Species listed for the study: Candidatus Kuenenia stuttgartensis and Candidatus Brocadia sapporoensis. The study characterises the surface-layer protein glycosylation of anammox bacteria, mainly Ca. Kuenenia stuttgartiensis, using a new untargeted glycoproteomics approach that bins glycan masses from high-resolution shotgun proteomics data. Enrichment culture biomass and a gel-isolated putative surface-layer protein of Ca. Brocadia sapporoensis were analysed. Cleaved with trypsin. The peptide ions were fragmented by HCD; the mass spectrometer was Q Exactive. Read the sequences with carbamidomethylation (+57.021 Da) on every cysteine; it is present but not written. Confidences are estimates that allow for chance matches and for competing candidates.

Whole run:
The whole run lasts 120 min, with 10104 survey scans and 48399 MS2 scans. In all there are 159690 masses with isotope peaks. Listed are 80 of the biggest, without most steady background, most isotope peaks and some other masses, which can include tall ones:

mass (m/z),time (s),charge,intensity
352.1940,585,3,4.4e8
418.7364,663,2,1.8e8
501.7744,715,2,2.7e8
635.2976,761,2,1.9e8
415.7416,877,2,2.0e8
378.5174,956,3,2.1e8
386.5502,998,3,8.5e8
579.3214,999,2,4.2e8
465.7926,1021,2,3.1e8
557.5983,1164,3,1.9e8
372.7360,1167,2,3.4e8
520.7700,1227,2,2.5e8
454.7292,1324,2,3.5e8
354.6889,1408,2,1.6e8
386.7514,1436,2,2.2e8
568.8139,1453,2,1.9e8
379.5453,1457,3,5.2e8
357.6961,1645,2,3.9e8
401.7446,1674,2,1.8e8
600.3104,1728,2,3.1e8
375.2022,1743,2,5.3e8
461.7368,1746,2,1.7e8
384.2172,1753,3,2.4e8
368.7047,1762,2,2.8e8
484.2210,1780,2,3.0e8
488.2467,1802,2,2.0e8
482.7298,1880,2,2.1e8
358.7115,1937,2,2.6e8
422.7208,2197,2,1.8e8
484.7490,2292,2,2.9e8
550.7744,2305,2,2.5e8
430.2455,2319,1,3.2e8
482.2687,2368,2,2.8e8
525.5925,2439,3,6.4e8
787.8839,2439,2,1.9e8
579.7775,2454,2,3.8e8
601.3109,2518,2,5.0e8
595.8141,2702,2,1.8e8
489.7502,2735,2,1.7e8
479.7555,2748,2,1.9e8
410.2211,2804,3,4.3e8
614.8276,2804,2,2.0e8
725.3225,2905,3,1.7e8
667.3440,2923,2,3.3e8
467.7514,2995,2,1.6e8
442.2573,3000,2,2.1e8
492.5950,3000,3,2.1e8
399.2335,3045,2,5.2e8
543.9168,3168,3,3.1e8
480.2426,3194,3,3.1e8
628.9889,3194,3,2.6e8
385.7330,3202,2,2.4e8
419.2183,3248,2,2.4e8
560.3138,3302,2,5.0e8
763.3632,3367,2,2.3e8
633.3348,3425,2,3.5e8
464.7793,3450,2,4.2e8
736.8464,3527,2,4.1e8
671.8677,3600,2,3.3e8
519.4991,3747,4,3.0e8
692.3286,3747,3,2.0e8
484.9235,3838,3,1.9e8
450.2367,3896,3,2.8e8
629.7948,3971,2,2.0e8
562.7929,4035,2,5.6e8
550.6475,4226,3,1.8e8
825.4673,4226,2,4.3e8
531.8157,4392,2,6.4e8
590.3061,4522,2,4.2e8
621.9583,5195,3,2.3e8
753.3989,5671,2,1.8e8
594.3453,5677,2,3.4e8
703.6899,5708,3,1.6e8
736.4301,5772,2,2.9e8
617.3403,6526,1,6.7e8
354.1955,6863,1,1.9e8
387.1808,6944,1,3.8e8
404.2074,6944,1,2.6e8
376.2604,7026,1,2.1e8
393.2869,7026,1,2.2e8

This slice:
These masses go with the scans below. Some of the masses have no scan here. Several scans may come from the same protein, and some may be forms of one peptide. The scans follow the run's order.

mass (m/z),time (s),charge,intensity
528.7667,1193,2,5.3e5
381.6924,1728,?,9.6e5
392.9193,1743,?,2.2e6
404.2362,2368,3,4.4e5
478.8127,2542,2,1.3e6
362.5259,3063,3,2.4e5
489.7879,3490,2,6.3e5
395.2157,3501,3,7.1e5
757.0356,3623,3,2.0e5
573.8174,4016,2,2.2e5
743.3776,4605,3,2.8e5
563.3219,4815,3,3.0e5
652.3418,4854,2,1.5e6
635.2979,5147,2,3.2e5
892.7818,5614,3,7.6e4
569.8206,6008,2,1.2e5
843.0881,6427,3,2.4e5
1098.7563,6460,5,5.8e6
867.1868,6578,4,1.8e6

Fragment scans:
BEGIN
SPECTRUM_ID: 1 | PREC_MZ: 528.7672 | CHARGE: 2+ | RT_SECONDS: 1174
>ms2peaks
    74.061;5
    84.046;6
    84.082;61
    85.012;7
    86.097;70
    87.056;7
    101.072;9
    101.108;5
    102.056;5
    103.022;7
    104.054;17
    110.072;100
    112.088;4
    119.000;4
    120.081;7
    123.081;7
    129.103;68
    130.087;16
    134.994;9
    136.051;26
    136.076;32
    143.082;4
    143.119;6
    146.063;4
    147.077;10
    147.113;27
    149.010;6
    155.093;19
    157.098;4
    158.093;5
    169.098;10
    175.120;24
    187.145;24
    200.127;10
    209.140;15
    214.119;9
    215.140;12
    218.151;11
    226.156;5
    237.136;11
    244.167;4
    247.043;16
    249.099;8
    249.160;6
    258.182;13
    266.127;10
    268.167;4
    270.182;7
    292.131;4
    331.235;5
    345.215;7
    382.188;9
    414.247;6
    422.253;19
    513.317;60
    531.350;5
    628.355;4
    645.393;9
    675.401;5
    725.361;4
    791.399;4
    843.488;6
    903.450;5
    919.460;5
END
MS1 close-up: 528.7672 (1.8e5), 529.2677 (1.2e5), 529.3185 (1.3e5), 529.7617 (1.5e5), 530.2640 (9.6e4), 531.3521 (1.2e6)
Annotation: -
Candidate peptides: not identified

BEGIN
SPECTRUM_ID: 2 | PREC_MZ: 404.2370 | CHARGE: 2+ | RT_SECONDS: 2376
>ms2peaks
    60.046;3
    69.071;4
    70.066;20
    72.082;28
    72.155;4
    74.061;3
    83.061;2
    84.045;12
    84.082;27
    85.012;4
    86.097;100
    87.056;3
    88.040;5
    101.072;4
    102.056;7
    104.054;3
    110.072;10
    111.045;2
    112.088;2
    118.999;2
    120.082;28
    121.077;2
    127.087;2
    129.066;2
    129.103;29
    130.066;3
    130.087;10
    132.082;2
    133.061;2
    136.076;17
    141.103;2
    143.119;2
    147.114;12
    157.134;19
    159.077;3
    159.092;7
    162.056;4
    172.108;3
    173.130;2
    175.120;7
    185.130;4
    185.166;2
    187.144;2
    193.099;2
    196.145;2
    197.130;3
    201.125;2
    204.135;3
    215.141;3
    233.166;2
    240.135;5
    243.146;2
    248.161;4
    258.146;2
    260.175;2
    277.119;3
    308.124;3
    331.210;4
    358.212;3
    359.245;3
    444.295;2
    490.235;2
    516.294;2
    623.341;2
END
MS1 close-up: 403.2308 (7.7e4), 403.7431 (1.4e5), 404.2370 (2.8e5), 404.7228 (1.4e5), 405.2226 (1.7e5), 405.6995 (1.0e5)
Annotation: -
Candidate peptides: unassigned

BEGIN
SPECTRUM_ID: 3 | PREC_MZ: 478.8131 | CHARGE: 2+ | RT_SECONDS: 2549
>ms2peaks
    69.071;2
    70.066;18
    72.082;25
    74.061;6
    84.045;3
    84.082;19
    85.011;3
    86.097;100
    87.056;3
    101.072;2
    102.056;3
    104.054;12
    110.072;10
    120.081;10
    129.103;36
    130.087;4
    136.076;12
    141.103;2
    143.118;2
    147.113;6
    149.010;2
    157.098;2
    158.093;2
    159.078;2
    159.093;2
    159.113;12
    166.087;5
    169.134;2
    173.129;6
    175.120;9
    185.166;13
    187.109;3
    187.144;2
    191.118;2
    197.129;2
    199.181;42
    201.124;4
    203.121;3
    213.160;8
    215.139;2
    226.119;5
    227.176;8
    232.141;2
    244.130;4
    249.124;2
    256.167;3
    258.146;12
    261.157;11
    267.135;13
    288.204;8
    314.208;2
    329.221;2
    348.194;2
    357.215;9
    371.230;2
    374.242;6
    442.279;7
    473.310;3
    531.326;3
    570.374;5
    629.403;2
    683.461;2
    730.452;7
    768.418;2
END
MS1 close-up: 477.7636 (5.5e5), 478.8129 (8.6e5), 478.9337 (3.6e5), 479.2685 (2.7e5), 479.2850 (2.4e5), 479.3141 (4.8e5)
Annotation: {"147.11": "y1", "261.16": "y2", "374.24": "y3", "473.31": "y4", "629.40": "y6", "730.45": "y7", "227.18": "b2", "129.10": "y1-H2O", "130.09": "y1-NH3", "244.13": "y2-NH3", "357.22": "y3-NH3", "199.18": "a2", "157.10": "internal GV", "159.08": "internal TG", "185.17": "internal VI-CO", "187.14": "internal IT-CO", "197.13": "internal IT-H2O", "213.16": "internal VI", "215.14": "internal IT", "256.17": "internal GVV", "258.15": "internal TGV", "371.23": "internal ITGV", "72.08": "immonium V", "74.06": "immonium T", "84.08": "immonium K-NH3", "86.10": "immonium L/I", "87.06": "immonium N"}
Candidate peptides:
* LITGVVINK: 0.99

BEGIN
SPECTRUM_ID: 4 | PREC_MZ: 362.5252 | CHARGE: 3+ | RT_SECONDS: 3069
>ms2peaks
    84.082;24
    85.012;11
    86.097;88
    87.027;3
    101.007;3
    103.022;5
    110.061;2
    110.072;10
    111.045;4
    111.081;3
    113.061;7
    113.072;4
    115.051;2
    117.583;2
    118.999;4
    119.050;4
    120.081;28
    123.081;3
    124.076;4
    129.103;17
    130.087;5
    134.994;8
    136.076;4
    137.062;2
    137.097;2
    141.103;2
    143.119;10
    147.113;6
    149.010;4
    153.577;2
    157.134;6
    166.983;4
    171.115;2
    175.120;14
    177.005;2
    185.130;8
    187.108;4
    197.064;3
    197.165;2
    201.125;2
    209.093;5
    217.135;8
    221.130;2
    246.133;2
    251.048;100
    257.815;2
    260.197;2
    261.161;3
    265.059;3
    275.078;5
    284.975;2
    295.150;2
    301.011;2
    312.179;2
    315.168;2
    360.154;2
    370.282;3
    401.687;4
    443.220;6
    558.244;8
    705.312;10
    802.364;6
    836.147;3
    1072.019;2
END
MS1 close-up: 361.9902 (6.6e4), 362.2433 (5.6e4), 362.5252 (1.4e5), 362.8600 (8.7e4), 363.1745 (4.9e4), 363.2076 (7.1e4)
Annotation: {"175.12": "y1", "312.18": "y2", "443.22": "y3", "558.24": "y4", "705.31": "y5", "802.36": "y6", "401.69": "y6++", "185.13": "b2", "295.15": "y2-NH3", "157.13": "a2", "360.15": "internal PFD", "86.10": "immonium L/I", "110.07": "immonium H", "120.08": "immonium F"}
Candidate peptides:
* IAVPFDMHR: 0.99

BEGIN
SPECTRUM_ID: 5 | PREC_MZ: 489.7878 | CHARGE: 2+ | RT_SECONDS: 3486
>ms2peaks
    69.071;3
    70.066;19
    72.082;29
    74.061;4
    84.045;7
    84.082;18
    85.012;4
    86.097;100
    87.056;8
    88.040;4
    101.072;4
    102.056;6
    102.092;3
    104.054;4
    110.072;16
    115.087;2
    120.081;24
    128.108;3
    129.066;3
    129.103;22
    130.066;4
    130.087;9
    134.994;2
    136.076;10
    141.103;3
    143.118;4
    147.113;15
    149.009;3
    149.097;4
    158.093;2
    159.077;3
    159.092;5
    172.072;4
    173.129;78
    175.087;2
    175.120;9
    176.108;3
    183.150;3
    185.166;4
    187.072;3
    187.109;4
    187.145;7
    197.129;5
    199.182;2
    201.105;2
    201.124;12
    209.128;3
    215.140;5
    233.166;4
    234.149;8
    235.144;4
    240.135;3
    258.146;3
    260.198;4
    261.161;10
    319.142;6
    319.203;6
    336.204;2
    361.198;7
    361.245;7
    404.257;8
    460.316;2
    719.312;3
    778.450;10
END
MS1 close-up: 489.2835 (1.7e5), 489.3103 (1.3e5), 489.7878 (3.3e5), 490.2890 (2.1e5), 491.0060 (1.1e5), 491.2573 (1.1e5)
Annotation: {"147.11": "y1", "260.20": "y2", "361.25": "y3", "460.32": "y4", "778.45": "y7", "201.12": "b2", "258.15": "b3", "129.10": "y1-H2O", "130.09": "y1-NH3", "240.14": "b3-H2O", "173.13": "a2", "172.07": "internal GN", "187.15": "internal TL-CO", "197.13": "internal TL-H2O", "215.14": "internal TL", "319.14": "internal GNF", "72.08": "immonium V", "74.06": "immonium T", "84.08": "immonium K-NH3", "86.10": "immonium L/I", "87.06": "immonium N", "120.08": "immonium F"}
Candidate peptides:
* SLGNFVTLK: 0.99

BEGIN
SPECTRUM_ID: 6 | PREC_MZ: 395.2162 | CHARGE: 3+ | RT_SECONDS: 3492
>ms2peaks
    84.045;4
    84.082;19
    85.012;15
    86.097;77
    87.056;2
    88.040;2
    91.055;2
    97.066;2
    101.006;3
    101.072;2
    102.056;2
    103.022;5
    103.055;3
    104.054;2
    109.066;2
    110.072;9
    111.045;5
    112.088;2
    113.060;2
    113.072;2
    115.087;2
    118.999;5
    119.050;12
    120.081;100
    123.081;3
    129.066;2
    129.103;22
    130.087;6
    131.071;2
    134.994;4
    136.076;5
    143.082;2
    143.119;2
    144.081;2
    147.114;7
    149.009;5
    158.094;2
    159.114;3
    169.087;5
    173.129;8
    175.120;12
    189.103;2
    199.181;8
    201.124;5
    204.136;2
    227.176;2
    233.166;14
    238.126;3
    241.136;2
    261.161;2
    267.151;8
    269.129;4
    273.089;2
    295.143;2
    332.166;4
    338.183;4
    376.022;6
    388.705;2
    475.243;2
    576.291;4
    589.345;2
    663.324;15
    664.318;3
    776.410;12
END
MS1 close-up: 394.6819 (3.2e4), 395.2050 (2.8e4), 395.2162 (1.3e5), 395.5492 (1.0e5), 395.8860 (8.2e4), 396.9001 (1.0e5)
Annotation: {"175.12": "y1", "338.18": "y2", "475.24": "y3", "238.13": "y3++", "576.29": "y4", "663.32": "y5", "332.17": "y5++", "776.41": "y6", "388.71": "y6++", "295.14": "b2", "158.09": "y1-NH3", "267.15": "a2", "173.13": "internal LS-CO", "199.18": "internal IL-CO", "201.12": "internal LS", "227.18": "internal IL", "233.17": "internal FI-CO", "261.16": "internal FI", "86.10": "immonium L/I", "110.07": "immonium H", "112.09": "immonium R-NH3", "120.08": "immonium F", "136.08": "immonium Y"}
Candidate peptides:
* FFILSTHYR: 0.99

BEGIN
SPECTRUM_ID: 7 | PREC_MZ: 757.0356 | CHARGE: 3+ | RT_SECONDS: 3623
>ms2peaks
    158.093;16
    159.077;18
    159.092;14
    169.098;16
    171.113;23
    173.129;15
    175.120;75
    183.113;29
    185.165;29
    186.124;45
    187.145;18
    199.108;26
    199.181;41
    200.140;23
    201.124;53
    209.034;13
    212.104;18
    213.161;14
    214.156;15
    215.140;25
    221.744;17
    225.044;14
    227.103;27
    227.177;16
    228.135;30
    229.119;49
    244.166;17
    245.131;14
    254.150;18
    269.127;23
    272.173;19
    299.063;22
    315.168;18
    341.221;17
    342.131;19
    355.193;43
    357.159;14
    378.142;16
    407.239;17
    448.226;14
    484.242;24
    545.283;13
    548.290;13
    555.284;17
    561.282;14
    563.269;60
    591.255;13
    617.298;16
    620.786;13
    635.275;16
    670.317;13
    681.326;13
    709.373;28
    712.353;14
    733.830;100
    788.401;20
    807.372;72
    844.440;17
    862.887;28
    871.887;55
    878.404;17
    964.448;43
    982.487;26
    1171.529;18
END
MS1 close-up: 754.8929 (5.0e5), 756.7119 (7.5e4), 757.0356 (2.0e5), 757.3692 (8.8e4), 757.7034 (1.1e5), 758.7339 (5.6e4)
Annotation: {"175.12": "y1", "709.37": "y5", "355.19": "y5++", "448.23": "y7++", "563.27": "y9++", "620.79": "y10++", "733.83": "y12++", "807.37": "y13++", "871.89": "y14++", "964.45": "y16++", "229.12": "b2", "158.09": "y1-NH3", "878.40": "y7-NH3", "862.89": "y14-H2O++", "201.12": "a2", "171.11": "internal LG", "186.12": "internal GK", "199.11": "internal PE-CO", "227.10": "internal PE", "245.13": "internal FP", "315.17": "internal GKE", "342.13": "internal PED"}
Candidate peptides:
* LDLGKEFPEDTEADNRYTR: 0.99

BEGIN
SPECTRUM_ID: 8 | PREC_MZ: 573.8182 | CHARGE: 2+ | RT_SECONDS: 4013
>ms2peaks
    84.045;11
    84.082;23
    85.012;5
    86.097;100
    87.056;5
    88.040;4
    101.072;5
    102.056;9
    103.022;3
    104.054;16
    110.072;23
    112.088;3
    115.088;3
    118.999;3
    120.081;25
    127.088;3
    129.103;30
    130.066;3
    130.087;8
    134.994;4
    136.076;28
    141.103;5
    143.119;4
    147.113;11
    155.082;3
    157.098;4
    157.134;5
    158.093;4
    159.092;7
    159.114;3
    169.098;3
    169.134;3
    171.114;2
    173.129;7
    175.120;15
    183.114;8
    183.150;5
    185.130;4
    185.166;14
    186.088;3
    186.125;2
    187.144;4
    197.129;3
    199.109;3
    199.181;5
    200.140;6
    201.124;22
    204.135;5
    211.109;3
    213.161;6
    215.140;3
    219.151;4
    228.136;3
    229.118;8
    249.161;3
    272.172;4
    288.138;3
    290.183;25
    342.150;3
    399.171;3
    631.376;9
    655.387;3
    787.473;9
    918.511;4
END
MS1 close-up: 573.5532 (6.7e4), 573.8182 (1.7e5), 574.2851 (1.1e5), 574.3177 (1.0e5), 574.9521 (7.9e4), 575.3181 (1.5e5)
Annotation: -
Candidate peptides: none found

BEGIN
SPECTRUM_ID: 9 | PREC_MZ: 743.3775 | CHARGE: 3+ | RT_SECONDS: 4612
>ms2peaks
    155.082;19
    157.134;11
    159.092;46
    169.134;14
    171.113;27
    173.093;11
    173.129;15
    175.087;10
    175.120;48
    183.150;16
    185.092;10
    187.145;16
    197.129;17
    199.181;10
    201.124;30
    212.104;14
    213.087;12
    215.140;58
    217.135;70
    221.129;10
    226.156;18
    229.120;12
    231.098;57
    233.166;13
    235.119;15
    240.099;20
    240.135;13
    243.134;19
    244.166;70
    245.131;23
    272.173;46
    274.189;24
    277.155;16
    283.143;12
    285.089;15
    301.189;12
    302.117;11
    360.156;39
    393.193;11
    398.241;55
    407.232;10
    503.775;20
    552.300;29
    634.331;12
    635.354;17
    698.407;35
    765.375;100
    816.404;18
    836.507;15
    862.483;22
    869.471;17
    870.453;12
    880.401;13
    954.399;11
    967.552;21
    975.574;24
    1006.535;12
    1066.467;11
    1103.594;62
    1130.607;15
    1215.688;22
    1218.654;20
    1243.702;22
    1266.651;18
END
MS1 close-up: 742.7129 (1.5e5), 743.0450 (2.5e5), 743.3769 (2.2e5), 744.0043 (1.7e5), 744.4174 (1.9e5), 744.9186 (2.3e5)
Annotation: {"244.17": "y2", "301.19": "y3", "398.24": "y4", "869.47": "y8", "1006.54": "y9", "503.78": "y9++", "1103.59": "y10", "552.30": "y10++", "1266.65": "y11", "243.13": "b2", "226.16": "y2-H2O", "215.14": "a2", "360.16": "internal PFD"}
Candidate peptides:
* LEPFDTGSIYPHEQTLPGPK via the M+2 peak: 0.90

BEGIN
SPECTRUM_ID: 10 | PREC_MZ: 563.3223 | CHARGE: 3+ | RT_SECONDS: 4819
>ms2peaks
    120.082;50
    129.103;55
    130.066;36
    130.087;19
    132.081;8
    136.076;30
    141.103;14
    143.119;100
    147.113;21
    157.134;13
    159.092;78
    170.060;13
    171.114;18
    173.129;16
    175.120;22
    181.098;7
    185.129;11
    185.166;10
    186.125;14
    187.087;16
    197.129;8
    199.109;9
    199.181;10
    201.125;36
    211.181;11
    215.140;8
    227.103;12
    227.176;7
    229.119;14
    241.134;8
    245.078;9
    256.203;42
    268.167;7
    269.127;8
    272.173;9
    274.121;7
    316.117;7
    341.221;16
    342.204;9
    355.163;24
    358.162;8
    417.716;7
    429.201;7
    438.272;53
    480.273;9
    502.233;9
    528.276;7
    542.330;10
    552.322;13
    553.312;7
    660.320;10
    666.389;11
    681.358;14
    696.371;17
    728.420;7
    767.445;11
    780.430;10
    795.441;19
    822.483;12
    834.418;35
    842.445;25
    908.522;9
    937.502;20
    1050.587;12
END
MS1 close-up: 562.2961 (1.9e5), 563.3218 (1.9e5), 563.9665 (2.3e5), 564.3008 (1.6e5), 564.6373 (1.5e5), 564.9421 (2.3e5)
Annotation: {"175.12": "y1", "552.32": "y4", "681.36": "y5", "780.43": "y6", "528.28": "b4", "696.37": "b6", "795.44": "b7", "908.52": "b8", "269.13": "b2-NH3", "767.45": "a7", "136.08": "immonium Y"}
Candidate peptides:
* ERIEPAVLVEIYTR: 0.90

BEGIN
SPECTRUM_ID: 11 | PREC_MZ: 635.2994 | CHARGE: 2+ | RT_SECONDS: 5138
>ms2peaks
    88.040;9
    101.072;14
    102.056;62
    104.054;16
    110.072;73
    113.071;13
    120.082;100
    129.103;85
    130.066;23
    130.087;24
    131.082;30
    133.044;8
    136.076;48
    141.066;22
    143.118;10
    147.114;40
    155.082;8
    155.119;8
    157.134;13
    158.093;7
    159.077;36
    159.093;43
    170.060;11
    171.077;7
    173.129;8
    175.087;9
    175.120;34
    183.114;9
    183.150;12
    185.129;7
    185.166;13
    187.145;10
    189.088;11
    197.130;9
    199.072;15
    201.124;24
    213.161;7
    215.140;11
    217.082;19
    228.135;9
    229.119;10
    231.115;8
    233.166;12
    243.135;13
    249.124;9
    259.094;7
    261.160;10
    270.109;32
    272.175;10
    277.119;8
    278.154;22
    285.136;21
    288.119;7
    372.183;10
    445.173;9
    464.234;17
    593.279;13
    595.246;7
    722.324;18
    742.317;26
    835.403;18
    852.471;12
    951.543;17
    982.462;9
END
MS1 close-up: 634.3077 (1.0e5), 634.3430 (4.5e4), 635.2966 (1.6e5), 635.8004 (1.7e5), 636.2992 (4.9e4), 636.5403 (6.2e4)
Annotation: {"147.11": "y1", "278.15": "y2", "464.23": "y3", "593.28": "y4", "722.32": "y5", "835.40": "y6", "982.46": "y7", "159.08": "b2", "288.12": "b3", "129.10": "y1-H2O", "130.09": "y1-NH3", "141.07": "b2-H2O", "270.11": "b3-H2O", "131.08": "a2", "445.17": "internal EEW", "102.06": "immonium E", "104.05": "immonium M", "120.08": "immonium F", "159.09": "immonium W"}
Candidate peptides:
* ASEFLEEWMK: 0.99

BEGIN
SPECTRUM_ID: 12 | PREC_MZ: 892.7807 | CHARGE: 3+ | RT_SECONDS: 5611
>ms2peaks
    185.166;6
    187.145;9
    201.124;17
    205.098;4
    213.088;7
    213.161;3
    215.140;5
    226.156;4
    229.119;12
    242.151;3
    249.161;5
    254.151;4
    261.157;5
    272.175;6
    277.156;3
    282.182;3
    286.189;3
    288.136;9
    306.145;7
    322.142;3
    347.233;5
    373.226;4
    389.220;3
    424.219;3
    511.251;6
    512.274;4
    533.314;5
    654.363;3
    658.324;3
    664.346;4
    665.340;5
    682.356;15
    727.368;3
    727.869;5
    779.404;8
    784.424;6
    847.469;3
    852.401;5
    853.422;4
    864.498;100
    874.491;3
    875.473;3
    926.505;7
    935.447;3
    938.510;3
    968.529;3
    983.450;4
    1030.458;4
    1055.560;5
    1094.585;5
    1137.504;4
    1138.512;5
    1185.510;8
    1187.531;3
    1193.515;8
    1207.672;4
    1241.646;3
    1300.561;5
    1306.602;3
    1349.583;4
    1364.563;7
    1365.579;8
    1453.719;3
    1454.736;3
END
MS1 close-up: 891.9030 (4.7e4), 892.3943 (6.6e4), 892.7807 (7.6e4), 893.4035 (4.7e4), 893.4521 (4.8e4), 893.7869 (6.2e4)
Annotation: {"261.16": "y3", "424.22": "y4", "511.25": "y5", "658.32": "y6", "1030.46": "y9", "1193.52": "y10", "1306.60": "y11", "242.15": "b3", "926.51": "b9", "512.27": "b10++", "1094.59": "b11", "1207.67": "b12"}
Candidate peptides:
* AGILKQEDAPAIYIYDQEFSYGGK: 0.90

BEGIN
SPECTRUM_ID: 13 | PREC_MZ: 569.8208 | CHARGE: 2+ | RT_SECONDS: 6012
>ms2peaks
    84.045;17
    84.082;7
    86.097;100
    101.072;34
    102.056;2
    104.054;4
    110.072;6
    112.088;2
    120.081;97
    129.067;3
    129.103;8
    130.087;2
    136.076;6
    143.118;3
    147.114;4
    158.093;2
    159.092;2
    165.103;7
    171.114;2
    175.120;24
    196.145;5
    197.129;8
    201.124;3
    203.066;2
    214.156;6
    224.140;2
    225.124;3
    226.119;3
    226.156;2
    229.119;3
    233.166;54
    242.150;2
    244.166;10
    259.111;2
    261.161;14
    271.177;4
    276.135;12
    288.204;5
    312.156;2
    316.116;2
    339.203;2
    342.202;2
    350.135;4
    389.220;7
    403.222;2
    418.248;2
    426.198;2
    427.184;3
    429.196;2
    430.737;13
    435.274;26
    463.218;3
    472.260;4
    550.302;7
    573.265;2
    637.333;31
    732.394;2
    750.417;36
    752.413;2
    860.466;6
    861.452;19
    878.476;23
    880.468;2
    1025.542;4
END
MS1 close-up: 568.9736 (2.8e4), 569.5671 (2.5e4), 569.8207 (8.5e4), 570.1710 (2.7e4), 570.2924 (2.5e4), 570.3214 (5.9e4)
Annotation: {"175.12": "y1", "288.20": "y2", "435.27": "y3", "550.30": "y4", "637.33": "y5", "750.42": "y6", "878.48": "y7", "1025.54": "y8", "261.16": "b2", "389.22": "b3", "158.09": "y1-NH3", "271.18": "y2-NH3", "418.25": "y3-NH3", "860.47": "y7-H2O", "861.45": "y7-NH3", "430.74": "y7-H2O++", "233.17": "a2", "201.12": "internal LS", "203.07": "internal SD", "214.16": "internal QL-CO", "242.15": "internal QL", "276.14": "internal FQ", "350.14": "internal SDF", "463.22": "internal LSDF", "84.05": "immonium Q-NH3", "86.10": "immonium L/I", "101.07": "immonium Q", "112.09": "immonium R-NH3", "120.08": "immonium F"}
Candidate peptides:
* LFQLSDFIR: 0.99

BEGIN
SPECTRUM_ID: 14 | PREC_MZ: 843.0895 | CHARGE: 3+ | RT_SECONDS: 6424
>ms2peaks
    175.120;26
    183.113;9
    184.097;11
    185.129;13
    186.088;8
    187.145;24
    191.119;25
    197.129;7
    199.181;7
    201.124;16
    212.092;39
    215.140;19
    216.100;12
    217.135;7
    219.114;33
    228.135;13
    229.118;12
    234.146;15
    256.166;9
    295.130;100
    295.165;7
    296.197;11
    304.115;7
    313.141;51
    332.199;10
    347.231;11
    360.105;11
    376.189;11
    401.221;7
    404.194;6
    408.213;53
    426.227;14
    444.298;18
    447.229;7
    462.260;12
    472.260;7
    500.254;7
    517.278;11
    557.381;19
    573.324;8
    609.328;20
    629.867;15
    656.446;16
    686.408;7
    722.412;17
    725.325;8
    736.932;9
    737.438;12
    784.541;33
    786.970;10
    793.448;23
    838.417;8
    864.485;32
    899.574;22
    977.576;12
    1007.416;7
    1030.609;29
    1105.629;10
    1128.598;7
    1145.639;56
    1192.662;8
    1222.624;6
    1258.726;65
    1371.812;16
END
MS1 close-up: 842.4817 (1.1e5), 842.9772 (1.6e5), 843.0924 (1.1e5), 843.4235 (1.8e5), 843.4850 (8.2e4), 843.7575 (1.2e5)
Annotation: {"234.15": "y2", "347.23": "y3", "462.26": "y4", "609.33": "y5", "722.41": "y6", "793.45": "y7", "864.49": "y8", "977.58": "y9", "1105.63": "y11", "1192.66": "y12", "219.11": "b2", "332.20": "b3", "517.28": "b5", "1007.42": "b9", "1030.61": "y10-H2O", "500.25": "b5-NH3", "191.12": "a2", "216.10": "internal SGA", "256.17": "internal AIA", "360.11": "internal DED", "376.19": "internal LFD", "447.23": "internal ALFD"}
Candidate peptides:
* AFLNAMDEDINTSGAIAALFDLSK: 0.99

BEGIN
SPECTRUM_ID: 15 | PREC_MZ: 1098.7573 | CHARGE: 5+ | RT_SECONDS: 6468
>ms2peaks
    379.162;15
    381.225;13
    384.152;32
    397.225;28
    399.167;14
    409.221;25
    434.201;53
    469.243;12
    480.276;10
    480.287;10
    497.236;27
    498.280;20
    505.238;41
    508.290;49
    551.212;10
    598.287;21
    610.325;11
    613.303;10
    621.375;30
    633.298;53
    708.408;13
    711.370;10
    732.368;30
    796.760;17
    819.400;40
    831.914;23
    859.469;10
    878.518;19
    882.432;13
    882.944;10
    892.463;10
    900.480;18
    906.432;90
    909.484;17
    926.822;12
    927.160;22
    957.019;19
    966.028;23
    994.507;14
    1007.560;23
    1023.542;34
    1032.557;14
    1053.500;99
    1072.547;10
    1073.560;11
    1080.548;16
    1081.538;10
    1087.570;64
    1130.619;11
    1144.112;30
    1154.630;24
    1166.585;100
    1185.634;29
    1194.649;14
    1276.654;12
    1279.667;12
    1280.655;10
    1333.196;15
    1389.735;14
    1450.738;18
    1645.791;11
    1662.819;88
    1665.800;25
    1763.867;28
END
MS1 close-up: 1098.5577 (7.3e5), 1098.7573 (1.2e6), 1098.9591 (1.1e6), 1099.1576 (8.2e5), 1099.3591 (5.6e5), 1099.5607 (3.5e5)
Annotation: -
Candidate peptides: none found

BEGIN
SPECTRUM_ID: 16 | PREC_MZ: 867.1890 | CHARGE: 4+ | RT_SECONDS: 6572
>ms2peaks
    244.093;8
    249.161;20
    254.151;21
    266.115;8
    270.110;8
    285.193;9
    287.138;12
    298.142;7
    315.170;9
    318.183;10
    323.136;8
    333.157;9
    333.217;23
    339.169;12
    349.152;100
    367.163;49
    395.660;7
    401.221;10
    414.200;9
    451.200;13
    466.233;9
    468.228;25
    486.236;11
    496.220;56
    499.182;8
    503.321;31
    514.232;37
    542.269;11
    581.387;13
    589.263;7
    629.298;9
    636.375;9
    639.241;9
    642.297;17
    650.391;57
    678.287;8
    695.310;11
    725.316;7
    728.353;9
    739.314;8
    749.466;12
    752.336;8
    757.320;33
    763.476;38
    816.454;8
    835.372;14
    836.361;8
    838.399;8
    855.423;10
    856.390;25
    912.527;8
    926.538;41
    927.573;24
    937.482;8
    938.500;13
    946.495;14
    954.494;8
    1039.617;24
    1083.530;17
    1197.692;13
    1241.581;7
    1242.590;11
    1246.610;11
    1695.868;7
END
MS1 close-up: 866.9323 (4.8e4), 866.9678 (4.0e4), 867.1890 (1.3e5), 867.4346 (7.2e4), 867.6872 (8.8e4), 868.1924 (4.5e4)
Annotation: -
Candidate peptides: no peptide assigned

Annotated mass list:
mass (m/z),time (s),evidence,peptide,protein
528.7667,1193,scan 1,unknown,-
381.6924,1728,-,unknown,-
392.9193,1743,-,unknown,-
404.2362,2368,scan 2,unknown,-
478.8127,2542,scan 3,LITGVVINK,DUF1015 domain-containing protein (Q1PUL9)
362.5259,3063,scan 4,IAVPFDMHR,Methyltransferase (Q1PX75)
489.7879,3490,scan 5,SLGNFVTLK,cysS
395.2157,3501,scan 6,FFILSTHYR,cysS
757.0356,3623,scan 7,LDLGKEFPEDTEADNRYTR,DUF1015 domain-containing protein (Q1PUL9)
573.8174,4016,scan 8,unknown,-
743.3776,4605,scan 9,LEPFDTGSIYPHEQTLPGPK via the M+2 peak,DUF1015 domain-containing protein (Q1PUL9)
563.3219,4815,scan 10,ERIEPAVLVEIYTR,cysS
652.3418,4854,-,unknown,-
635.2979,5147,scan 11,ASEFLEEWMK,DUF1015 domain-containing protein (Q1PUL9)
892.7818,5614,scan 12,AGILKQEDAPAIYIYDQEFSYGGK,DUF1015 domain-containing protein (Q1PUL9)
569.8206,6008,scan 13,LFQLSDFIR,cysS
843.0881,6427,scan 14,AFLNAMDEDINTSGAIAALFDLSK,cysS
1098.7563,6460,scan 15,unknown,-
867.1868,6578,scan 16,unknown,-

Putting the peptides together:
- Scans 3, 7, 9, 11 and 12: 5 peptides of DUF1015 domain-containing protein (KsCSTR_39260, Q1PUL9, Kuenenia stuttgartiensis). These scans cover residues 50-102, 115-134 and 426-434 of its 436 residues.
- Scans 5, 6, 10, 13 and 14: 5 peptides of Cysteine--tRNA ligase (cysS, Q1PXJ6, Kuenenia stuttgartiensis). These scans cover residues 92-105, 281-289, 302-310, 363-386 and 462-470 of its 492 residues.